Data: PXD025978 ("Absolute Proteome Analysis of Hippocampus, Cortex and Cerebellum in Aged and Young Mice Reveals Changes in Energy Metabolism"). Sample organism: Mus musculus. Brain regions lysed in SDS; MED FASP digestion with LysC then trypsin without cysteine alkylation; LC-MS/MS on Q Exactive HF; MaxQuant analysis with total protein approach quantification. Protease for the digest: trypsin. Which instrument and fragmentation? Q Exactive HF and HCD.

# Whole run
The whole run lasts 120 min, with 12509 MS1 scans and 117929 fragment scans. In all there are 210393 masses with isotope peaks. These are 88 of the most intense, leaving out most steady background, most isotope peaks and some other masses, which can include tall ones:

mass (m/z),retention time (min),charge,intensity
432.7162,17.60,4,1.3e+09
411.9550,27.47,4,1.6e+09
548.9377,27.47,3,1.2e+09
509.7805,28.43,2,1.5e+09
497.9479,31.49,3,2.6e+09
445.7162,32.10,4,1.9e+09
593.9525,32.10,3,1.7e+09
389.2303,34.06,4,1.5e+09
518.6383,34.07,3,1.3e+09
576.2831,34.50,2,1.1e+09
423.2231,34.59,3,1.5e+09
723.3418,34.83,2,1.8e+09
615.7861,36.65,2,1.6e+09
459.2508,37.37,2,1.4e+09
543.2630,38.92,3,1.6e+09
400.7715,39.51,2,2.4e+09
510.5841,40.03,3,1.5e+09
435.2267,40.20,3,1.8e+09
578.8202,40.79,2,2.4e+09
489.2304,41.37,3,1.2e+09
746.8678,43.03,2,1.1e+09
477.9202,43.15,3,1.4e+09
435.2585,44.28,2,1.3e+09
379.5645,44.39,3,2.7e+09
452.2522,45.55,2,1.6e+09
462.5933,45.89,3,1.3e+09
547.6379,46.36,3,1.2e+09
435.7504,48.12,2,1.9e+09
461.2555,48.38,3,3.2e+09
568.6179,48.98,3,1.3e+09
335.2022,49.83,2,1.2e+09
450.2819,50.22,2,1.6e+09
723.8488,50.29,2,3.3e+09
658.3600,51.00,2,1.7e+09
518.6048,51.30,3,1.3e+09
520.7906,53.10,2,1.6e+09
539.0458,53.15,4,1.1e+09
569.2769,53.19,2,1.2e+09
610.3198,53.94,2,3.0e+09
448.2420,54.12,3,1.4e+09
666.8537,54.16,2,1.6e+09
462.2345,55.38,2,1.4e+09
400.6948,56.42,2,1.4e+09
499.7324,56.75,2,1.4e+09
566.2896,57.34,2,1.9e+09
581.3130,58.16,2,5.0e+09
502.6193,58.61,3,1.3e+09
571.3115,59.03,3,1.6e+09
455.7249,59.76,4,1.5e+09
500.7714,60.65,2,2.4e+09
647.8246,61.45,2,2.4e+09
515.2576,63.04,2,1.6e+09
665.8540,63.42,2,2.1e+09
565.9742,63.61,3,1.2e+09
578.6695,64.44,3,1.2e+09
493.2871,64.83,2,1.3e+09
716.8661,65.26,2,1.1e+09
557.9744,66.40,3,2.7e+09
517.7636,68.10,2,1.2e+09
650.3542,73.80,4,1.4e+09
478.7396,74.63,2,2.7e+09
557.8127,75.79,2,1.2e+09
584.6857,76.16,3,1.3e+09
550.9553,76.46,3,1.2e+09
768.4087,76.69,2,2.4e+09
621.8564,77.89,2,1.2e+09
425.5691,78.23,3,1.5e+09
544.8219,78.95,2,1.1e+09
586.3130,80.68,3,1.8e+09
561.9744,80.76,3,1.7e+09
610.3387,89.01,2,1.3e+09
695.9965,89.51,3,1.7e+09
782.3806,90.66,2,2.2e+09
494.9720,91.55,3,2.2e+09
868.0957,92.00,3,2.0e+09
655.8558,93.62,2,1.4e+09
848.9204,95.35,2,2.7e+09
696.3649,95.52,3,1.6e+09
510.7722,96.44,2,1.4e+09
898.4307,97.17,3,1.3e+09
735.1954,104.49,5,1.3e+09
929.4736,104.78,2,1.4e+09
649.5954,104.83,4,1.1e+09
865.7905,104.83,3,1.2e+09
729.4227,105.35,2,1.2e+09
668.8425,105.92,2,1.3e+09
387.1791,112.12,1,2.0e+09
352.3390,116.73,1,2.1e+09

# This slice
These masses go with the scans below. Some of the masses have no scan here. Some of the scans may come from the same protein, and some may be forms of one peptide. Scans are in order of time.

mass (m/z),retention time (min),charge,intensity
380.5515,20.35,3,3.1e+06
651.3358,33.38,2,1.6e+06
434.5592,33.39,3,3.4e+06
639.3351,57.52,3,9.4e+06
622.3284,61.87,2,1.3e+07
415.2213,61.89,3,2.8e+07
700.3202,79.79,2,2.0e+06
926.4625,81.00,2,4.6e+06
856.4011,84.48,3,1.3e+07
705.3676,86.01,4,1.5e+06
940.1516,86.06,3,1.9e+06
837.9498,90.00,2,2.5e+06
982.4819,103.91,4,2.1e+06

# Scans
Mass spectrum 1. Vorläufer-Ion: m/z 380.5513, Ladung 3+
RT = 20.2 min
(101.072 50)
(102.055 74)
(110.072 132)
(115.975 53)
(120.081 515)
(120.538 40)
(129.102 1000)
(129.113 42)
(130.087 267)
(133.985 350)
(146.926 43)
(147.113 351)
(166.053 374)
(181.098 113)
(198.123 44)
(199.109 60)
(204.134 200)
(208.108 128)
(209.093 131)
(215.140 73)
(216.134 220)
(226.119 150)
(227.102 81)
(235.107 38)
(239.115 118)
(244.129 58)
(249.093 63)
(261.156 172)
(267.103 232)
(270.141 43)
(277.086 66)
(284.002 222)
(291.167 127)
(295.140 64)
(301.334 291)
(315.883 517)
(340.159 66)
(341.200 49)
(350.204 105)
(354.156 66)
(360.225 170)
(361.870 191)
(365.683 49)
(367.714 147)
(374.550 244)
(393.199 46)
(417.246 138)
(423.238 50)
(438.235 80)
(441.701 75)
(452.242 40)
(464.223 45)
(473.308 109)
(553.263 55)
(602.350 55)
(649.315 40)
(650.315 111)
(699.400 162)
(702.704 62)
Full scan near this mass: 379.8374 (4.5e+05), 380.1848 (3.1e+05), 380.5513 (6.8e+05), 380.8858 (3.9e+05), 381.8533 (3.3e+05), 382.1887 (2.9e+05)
Best candidate: QPSKPEIVNK (confidence 99%)
Source protein: CD166 antigen (Alcam, Q61490)
Assigned peaks: 129.10 [y1-H2O]; 147.11 [y1]; 130.09 [y1-NH3]; 374.55 [p-H2O³⁺]; 261.16 [y2]; 360.23 [y3]; 699.40 [y6]; 226.12 [b2]; 209.09 [b2-NH3]; 208.11 [b2-H2O]; 650.32 [b6-NH3]; 473.31 [y4]; 350.20 [y6²⁺]; 102.06 [imm E]; 295.14 [b3-H2O]; 244.13 [y2-NH3]; 602.35 [y5]; 423.24 [b4-H2O]; 101.07 [a1]; 341.20 [y6-H2O²⁺]; 198.12 [a2]
Probable second peptide in the scan: THTMGGDFSGK/3 at m/z 379.84, with 204.13 [y2]; 239.12 [b2]; 291.17 [y3]; 340.16 [b3]; 438.24 [y4]; 553.26 [y5]

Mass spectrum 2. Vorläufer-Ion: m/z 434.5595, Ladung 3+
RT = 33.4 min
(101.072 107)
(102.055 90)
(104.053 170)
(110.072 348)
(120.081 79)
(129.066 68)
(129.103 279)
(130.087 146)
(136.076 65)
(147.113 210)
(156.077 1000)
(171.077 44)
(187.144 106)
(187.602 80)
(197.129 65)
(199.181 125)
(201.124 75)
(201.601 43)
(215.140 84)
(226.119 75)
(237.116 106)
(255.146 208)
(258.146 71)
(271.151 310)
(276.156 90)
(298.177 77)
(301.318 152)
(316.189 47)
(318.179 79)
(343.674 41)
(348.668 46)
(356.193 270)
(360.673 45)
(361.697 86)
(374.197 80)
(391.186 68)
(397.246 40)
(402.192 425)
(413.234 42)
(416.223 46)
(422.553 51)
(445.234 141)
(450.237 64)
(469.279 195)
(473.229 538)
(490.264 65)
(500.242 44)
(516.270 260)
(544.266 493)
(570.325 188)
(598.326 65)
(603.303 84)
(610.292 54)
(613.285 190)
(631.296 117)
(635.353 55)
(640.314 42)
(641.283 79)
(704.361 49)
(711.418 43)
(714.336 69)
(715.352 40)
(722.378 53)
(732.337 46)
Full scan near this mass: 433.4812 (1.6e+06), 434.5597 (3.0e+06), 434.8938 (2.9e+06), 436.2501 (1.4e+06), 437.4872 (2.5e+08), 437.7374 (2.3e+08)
Best candidate: RNMAASTTITVH (confidence 99%)
Source protein: CD166 antigen (Alcam, Q61490)
Assigned peaks: 156.08 [y1]; 473.23 [b4]; 544.27 [b5]; 402.19 [b3]; 110.07 [imm H]; 271.15 [b2]; 356.19 [y3]; 516.27 [a5]; 255.15 [y2]; 469.28 [y4]; 613.29 [b6-H2O]; 570.33 [y5]; 104.05 [imm M]; 445.23 [a4]; 631.30 [b6]; 237.12 [b4²⁺]; 187.14 [int(TI-CO)]; 215.14 [int(TI)]; 603.30 [a6]; 374.20 [a3]; 298.18 [int(TTI-H2O)]; 201.12 [int(TV)]; 714.34 [b7-H2O]; 197.13 [int(TI-H2O)]; 316.19 [int(TTI)]; 201.60 [b3²⁺]

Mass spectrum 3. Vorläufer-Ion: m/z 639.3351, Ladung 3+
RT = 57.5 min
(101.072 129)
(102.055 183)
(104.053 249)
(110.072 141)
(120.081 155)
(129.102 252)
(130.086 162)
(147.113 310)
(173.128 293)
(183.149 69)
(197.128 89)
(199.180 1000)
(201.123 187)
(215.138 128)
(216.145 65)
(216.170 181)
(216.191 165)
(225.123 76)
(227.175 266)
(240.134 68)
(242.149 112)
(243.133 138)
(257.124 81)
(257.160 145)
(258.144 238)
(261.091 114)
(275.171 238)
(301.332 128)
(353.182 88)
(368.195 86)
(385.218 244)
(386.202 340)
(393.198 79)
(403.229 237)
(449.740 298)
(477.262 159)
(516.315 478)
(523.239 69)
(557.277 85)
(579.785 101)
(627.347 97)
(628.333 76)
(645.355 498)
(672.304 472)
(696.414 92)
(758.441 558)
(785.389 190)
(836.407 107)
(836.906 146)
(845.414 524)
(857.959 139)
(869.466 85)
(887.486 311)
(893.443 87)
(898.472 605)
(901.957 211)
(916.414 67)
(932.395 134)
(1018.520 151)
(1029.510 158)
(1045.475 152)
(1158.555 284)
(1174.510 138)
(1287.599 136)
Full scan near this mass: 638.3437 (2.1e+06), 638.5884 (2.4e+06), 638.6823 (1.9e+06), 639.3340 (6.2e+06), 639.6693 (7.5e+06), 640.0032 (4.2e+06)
Best candidate: LLGRQQSDMELEIQQK (confidence 99%)
Source protein: Isoleucine--tRNA ligase, mitochondrial (Iars2, Q8BIJ6)
Assigned peaks: 199.18 [a2]; 898.47 [b8]; 758.44 [y6]; 845.41 [y14²⁺]; 645.36 [y5]; 516.32 [y4]; 386.20 [y3-NH3]; 887.49 [y7]; 147.11 [y1]; 449.74 [b8²⁺]; 1158.56 [b10]; 227.18 [b2]; 129.10 [y1-H2O]; 104.05 [imm M]; 385.22 [y3-H2O]; 258.14 [y2-NH3]; 275.17 [y2]; 403.23 [y3]; 901.96 [y15²⁺]; 102.06 [imm E]; 130.09 [y1-NH3]; 1029.51 [b9]; 1018.52 [y8]; 836.91 [y14-NH3²⁺]; 257.16 [y2-H2O]; 243.13 [int(EL)]; 101.07 [imm Q]; 215.14 [int(EL-CO)]; 261.09 [int(ME)]; 242.15 [int(IQ)]; 836.41 [y14-H2O²⁺]; 579.79 [b10²⁺]; 627.35 [y5-H2O]; 696.41 [b6]; 893.44 [y15-NH3²⁺]; 869.47 [y7-H2O]; 257.12 [int(QQ)]; 628.33 [y5-NH3]; 225.12 [int(EL-H2O)]

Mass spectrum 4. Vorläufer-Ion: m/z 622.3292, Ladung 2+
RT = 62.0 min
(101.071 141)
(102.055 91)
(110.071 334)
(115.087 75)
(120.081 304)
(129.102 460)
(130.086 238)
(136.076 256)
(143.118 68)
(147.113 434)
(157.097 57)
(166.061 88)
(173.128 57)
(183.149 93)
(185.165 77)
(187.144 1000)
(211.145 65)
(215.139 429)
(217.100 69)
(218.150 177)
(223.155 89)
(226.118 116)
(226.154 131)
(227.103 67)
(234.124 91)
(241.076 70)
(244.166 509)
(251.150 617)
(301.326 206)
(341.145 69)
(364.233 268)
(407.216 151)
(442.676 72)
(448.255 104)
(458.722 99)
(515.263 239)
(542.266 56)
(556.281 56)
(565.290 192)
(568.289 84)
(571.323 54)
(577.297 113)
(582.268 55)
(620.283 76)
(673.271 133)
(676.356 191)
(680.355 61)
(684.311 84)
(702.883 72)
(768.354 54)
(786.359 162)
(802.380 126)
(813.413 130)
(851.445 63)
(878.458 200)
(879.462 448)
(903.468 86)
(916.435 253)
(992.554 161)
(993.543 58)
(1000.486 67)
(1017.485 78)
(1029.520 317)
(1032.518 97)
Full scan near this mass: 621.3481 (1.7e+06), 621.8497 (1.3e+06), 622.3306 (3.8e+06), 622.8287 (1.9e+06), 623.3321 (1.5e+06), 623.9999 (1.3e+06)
Best candidate: TIICHVEGFPK (confidence 99%)
Source protein: CD166 antigen (Alcam, Q61490)
Assigned peaks: 187.14 [a2]; 244.17 [y2]; 129.10 [y1-H2O]; 147.11 [y1]; 215.14 [b2]; 110.07 [imm H]; 1029.52 [y9]; 120.08 [imm F]; 916.44 [y8]; 515.26 [y9²⁺]; 130.09 [y1-NH3]; 407.22 [y7²⁺]; 226.15 [y2-H2O]; 577.30 [y5]; 448.26 [y4]; 458.72 [y8²⁺]; 102.06 [imm E]; 568.29 [b5]; 241.08 [int(CH)]; 217.10 [int(IC)]; 1000.49 [b9]

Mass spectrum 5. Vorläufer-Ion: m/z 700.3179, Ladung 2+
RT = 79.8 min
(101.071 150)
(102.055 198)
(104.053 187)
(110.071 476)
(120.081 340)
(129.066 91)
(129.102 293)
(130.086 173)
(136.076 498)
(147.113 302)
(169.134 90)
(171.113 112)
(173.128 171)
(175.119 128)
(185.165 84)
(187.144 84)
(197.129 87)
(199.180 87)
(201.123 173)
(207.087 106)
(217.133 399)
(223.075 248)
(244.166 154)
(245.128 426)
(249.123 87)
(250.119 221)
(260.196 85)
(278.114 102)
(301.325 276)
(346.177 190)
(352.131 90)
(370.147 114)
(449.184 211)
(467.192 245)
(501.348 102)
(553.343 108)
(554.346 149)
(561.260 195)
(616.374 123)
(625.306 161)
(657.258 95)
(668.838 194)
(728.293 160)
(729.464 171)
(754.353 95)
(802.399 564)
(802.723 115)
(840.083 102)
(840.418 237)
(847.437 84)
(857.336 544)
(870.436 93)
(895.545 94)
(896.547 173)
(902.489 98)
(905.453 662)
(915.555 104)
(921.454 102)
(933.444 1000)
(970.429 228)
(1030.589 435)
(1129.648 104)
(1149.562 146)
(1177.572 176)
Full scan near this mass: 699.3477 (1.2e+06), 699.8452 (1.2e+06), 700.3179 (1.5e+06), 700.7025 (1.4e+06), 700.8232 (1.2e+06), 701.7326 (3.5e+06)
Best candidate: TTRSDIQMPFTC (confidence 70%)
Source protein: CD166 antigen (Alcam, Q61490), if the peptide is right
Assigned peaks: 933.44 [b8]; 905.45 [a8]; 802.40 [b7]; 120.08 [imm F]; 223.08 [y2]; 467.19 [y4]; 449.18 [y4-H2O]; 561.26 [b5]; 346.18 [int(PFT)]; 104.05 [imm M]; 1177.57 [b10]; 101.07 [imm Q]; 370.15 [y3]; 352.13 [y3-H2O]

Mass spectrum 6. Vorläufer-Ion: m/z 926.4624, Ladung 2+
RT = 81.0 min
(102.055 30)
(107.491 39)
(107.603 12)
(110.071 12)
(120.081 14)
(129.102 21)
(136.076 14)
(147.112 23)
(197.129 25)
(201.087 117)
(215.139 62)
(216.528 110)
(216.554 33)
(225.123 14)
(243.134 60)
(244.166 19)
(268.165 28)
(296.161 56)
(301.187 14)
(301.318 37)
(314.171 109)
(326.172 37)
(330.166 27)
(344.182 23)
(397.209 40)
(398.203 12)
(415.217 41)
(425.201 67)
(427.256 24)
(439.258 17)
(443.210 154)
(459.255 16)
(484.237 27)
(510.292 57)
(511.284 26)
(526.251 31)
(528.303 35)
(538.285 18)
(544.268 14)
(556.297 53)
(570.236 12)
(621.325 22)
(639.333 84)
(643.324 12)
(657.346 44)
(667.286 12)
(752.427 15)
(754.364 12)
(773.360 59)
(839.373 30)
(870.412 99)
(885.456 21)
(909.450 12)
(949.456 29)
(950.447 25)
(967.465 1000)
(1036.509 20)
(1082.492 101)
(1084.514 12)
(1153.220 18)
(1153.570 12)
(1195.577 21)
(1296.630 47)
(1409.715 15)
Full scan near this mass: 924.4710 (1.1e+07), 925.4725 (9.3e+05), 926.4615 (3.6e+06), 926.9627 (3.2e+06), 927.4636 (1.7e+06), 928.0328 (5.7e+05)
Best candidate: ELAEITLDPPPNCSAGPK (confidence 99%)
Source protein: Ubiquitin-conjugating enzyme E2 E2 (Ube2e2, Q91W82) (or a close relative)
Assigned peaks: 967.47 [y10]; 443.21 [b4]; 201.09 [int(AE)]; 314.17 [b3]; 1082.49 [y11]; 870.41 [y9]; 639.33 [b6-H2O]; 425.20 [b4-H2O]; 215.14 [a2]; 243.13 [b2]; 773.36 [y8]; 296.16 [b3-H2O]; 556.30 [b5]; 1296.63 [y13]; 657.35 [b6]; 415.22 [a4]; 326.17 [int(LDP)]; 528.30 [a5]; 102.06 [a1]; 949.46 [y10-H2O]; 330.17 [int(TLD)]; 484.24 [y10²⁺]; 950.45 [y10-NH3]; 427.26 [int(LAEI)]; 344.18 [int(EIT)]; 147.11 [y1]; 129.10 [y1-H2O]; 1195.58 [y12]; 885.46 [b8]; 244.17 [y2]; 538.29 [b5-H2O]; 459.26 [y5]; 1409.72 [y14]; 301.19 [y3]; 225.12 [b2-H2O]; 570.24 [int(PPNCSA)]

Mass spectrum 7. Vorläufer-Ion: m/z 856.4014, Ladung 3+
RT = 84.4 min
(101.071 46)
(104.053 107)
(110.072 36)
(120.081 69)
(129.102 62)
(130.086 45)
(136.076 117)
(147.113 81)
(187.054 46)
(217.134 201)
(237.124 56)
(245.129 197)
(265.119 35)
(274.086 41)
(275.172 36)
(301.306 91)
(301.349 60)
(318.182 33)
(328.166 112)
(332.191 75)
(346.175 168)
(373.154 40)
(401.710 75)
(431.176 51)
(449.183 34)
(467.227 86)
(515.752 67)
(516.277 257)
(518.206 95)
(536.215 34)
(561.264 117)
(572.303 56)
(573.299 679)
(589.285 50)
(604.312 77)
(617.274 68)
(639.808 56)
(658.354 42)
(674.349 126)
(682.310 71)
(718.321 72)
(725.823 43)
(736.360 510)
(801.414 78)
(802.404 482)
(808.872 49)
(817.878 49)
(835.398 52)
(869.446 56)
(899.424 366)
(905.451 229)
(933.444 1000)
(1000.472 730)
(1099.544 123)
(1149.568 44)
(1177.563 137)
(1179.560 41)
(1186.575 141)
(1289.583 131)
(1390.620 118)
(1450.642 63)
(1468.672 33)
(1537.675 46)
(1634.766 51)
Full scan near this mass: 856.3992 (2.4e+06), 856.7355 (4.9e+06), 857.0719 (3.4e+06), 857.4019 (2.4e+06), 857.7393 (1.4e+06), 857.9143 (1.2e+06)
Best candidate: TTRSDIQMPFTCSVTYYGPSGQK (confidence 99%)
Source protein: CD166 antigen (Alcam, Q61490)
Assigned peaks: 933.44 [b8]; 1000.47 [y9]; 573.30 [y6]; 736.36 [y7]; 802.40 [b7]; 899.42 [y8]; 516.28 [y5]; 905.45 [a8]; 217.13 [int(PF-CO)]; 245.13 [int(PF)]; 346.18 [int(PFT)]; 1186.58 [y11]; 1177.56 [b10]; 1289.58 [y12]; 674.35 [b6]; 1099.54 [y10]; 1390.62 [y13]; 561.26 [b5]; 136.08 [imm Y]; 328.17 [int(PFT-H2O)]; 104.05 [imm M]; 467.23 [b8²⁺]; 147.11 [y1]; 401.71 [b7²⁺]; 332.19 [y3]; 682.31 [b12-H2O²⁺]; 120.08 [imm F]; 515.75 [b9²⁺]; 1450.64 [b13-H2O]; 129.10 [y1-H2O]; 237.12 [int(TY-CO)]; 639.81 [b11²⁺]; 1634.77 [y15]; 589.29 [b10²⁺]; 808.87 [y15-H2O²⁺]; 817.88 [y15²⁺]; 101.07 [imm Q]; 1537.68 [y14]; 130.09 [y1-NH3]; 1149.57 [a10]; 725.82 [b13-H2O²⁺]; 275.17 [y2]; 265.12 [int(TY)]; 449.18 [int(PFTC)]; 536.22 [int(PFTCS)]; 1468.67 [b13]

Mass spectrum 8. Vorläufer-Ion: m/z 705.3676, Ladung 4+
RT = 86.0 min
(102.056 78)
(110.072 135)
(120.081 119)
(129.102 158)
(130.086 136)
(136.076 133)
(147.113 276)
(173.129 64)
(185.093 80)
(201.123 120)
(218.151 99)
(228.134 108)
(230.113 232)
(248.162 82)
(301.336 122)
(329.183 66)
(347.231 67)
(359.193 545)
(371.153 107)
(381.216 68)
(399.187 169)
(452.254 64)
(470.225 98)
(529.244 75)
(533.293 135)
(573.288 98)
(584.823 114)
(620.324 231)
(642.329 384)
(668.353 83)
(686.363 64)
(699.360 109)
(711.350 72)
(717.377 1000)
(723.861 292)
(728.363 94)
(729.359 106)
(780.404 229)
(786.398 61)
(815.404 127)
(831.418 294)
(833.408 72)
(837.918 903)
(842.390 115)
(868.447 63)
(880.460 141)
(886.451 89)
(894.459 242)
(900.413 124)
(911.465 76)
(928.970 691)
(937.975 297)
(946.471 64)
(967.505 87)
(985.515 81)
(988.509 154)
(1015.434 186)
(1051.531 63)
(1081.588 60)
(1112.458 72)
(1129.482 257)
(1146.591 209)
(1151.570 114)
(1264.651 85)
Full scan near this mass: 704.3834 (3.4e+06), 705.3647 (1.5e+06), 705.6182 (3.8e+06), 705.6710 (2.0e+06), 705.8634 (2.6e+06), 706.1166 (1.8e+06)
Best candidate: RNMAASTTITVHYLDLSLNPSGEVTK (confidence 99%)
Source protein: CD166 antigen (Alcam, Q61490)
Assigned peaks: 717.38 [y7]; 837.92 [b15²⁺]; 928.97 [b17-H2O²⁺]; 359.19 [y7²⁺]; 642.33 [b12²⁺]; 937.98 [b17²⁺]; 831.42 [y8]; 723.86 [b13²⁺]; 147.11 [y1]; 894.46 [b16²⁺]; 230.11 [int(AAS)]; 620.32 [y6]; 780.40 [b14²⁺]; 1146.59 [b11]; 129.10 [y1-H2O]; 130.09 [y1-NH3]; 110.07 [imm H]; 533.29 [y5]; 136.08 [imm Y]; 201.12 [int(TV)]; 699.36 [y7-H2O]; 228.13 [int(LN)]; 371.15 [int(PSGE)]; 470.23 [int(PSGEV)]; 248.16 [y2]; 985.52 [b18-H2O²⁺]; 185.09 [int(PS)]; 102.06 [imm E]; 529.24 [int(HYLD)]; 347.23 [y3]; 946.47 [b9]; 173.13 [int(TV-CO)]; 1051.53 [b19²⁺]

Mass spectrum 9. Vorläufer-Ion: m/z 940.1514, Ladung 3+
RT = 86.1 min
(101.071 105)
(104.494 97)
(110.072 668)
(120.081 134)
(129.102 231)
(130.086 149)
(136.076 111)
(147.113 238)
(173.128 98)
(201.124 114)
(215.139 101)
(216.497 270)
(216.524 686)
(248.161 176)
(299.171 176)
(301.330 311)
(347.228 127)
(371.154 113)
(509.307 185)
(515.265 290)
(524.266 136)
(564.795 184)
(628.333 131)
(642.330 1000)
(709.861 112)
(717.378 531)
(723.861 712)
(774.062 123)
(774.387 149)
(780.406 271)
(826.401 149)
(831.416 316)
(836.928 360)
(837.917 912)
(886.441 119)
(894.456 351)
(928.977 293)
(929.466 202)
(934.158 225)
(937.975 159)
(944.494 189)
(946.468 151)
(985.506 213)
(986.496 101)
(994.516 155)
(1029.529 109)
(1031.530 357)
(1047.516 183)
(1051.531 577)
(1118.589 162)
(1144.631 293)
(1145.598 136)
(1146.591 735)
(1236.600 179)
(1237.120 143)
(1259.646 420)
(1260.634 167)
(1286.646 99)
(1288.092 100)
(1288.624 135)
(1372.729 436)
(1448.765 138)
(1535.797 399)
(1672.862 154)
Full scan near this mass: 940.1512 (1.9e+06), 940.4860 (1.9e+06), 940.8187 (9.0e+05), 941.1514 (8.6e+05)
The same neutral mass as scan 8, at another charge and at about the same time. The peaks in common include that scan's b16²⁺, b17²⁺, b19²⁺, y1, y2, y3, y7 and y8.
Best candidate: RNMAASTTITVHYLDLSLNPSGEVTK (confidence 99%)
Source protein: CD166 antigen (Alcam, Q61490)
Assigned peaks: 642.33 [b12²⁺]; 837.92 [b15²⁺]; 1146.59 [b11]; 723.86 [b13²⁺]; 110.07 [imm H]; 1051.53 [b19²⁺]; 717.38 [y7]; 1372.73 [y13]; 1259.65 [y12]; 1535.80 [y14]; 836.93 [y15²⁺]; 1031.53 [y10]; 894.46 [b16²⁺]; 831.42 [y8]; 1144.63 [y11]; 928.98 [b17-H2O²⁺]; 515.27 [b10-H2O²⁺]; 780.41 [b14²⁺]; 147.11 [y1]; 129.10 [y1-H2O]; 934.16 [p-H2O³⁺]; 985.51 [b18-H2O²⁺]; 944.49 [y9]; 564.80 [b11-H2O²⁺]; 1047.52 [b10]; 1236.60 [b23²⁺]; 248.16 [y2]; 937.98 [b17²⁺]; 994.52 [b18²⁺]; 1672.86 [y15]; 946.47 [b9]; 130.09 [y1-NH3]; 524.27 [b10²⁺]; 347.23 [y3]; 201.12 [int(TV)]; 371.15 [int(PSGE)]; 136.08 [imm Y]; 215.14 [int(TI)]; 173.13 [int(TV-CO)]

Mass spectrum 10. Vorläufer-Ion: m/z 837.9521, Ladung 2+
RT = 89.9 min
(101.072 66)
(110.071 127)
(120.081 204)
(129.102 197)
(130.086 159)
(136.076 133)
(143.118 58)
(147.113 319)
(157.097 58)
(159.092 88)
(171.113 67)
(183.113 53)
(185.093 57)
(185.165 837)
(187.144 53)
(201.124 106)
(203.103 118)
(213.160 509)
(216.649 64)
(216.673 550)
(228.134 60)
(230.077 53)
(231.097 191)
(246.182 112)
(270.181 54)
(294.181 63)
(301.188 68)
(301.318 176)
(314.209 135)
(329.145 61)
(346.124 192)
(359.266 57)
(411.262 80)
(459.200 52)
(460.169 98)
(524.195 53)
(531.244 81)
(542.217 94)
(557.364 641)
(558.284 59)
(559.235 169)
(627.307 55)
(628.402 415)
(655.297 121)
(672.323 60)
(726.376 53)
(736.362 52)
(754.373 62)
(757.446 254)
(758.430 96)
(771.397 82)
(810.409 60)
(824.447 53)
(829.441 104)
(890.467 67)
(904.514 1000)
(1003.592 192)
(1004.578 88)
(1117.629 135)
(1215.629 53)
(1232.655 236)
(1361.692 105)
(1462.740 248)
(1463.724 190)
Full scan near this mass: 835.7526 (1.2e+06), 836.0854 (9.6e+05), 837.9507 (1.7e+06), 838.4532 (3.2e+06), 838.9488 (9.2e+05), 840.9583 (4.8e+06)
Best candidate: LVTEDNVFEAPTLVK (confidence 99%)
Source protein: CD166 antigen (Alcam, Q61490)
Assigned peaks: 904.51 [y8]; 185.17 [a2]; 557.36 [y5]; 213.16 [b2]; 628.40 [y6]; 147.11 [y1]; 757.45 [y7]; 1462.74 [y13]; 1232.66 [y11]; 120.08 [imm F]; 129.10 [y1-H2O]; 346.12 [int(TED)]; 1003.59 [y9]; 231.10 [int(TE)]; 130.09 [y1-NH3]; 1117.63 [y10]; 314.21 [b3]; 655.30 [b6-NH3]; 203.10 [int(TE-CO)]; 246.18 [y2]; 201.12 [int(VT)]; 1361.69 [y12]; 829.44 [p-NH3²⁺]; 460.17 [int(TEDN)]; 771.40 [b7]; 411.26 [int(PTLV)]; 754.37 [b7-NH3]; 329.15 [int(DNV)]; 672.32 [b6]; 558.28 [b5]; 359.27 [y3]; 183.11 [int(VT-H2O)]; 1215.63 [y11-NH3]; 230.08 [int(DN)]

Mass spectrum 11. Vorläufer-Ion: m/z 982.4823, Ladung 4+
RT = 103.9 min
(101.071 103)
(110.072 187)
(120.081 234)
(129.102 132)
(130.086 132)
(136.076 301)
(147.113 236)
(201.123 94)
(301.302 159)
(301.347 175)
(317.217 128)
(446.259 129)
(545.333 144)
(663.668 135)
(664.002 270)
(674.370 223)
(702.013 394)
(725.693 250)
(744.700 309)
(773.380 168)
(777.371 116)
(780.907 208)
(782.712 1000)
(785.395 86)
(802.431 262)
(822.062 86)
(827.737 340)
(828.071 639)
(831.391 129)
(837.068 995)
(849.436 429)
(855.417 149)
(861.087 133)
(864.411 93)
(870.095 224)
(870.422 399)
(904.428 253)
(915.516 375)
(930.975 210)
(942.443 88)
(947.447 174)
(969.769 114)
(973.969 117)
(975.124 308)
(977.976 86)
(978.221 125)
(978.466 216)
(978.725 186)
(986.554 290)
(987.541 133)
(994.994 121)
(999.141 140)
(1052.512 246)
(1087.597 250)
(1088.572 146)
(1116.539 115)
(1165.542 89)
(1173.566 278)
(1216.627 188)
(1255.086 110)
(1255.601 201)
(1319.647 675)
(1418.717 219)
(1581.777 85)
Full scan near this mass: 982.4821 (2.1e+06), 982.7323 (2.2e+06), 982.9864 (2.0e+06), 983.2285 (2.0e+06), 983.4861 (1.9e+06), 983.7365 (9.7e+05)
Best candidate: DNIRLRSSPSFSSLHYQDAGNYVCETALQEVEGLK (confidence 99%)
Source protein: CD166 antigen (Alcam, Q61490)
Assigned peaks: 782.71 [b21³⁺]; 837.07 [b22³⁺]; 1319.65 [y12]; 849.44 [b15²⁺]; 870.42 [b23³⁺ isotope]; 702.01 [b18³⁺]; 915.52 [y8]; 744.70 [b20³⁺]; 136.08 [imm Y]; 986.55 [y9]; 1173.57 [b21²⁺]; 664.00 [b17³⁺ isotope]; 802.43 [y7]; 904.43 [b24³⁺]; 725.69 [b19³⁺]; 1087.60 [y10]; 1052.51 [b18²⁺]; 147.11 [y1]; 120.08 [imm F]; 870.10 [b23³⁺]; 674.37 [y6]; 1418.72 [y13]; 978.47 [p-NH3⁴⁺ isotope]; 930.98 [b16²⁺]; 780.91 [b14²⁺]; 1216.63 [y11]; 110.07 [imm H]; 978.73 [p-NH3⁴⁺ 2nd isotope]; 947.45 [b25³⁺]; 545.33 [y5]; 663.67 [b17³⁺]; 130.09 [y1-NH3]; 129.10 [y1-H2O]; 446.26 [y4]; 317.22 [y3]; 978.22 [p-NH3⁴⁺]; 994.99 [b17²⁺]; 1116.54 [b20²⁺]; 1255.09 [b22²⁺]; 101.07 [imm Q]; 201.12 [int(SL)]; 977.98 [p-H2O⁴⁺]; 785.40 [y7-NH3]; 1581.78 [y14]

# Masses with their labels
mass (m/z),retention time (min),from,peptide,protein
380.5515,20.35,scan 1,QPSKPEIVNK,Alcam
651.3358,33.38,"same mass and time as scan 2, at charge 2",RNMAASTTITVH,Alcam
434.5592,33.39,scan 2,RNMAASTTITVH,Alcam
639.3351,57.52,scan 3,LLGRQQSDMELEIQQK,Iars2
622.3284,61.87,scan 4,TIICHVEGFPK,Alcam
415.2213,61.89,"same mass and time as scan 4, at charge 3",TIICHVEGFPK,Alcam
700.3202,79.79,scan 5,TTRSDIQMPFTC (uncertain),"Alcam, if the peptide is right"
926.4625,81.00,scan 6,ELAEITLDPPPNCSAGPK,Ube2e2 (or a close relative)
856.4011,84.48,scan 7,TTRSDIQMPFTCSVTYYGPSGQK,Alcam
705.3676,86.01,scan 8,RNMAASTTITVHYLDLSLNPSGEVTK,Alcam
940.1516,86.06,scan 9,RNMAASTTITVHYLDLSLNPSGEVTK,Alcam
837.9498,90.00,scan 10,LVTEDNVFEAPTLVK,Alcam
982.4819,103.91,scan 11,DNIRLRSSPSFSSLHYQDAGNYVCETALQEVEGLK,Alcam

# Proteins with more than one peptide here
- Scans 1, 2, 4, 7, 8, 9, 10 and 11: 7 peptides of CD166 antigen (Alcam, Q61490). These scans cover residues 115-129, 133-142, 209-231, 319-344, 369-403 and 432-442 of its 583 residues. Scan 5 may belong here too.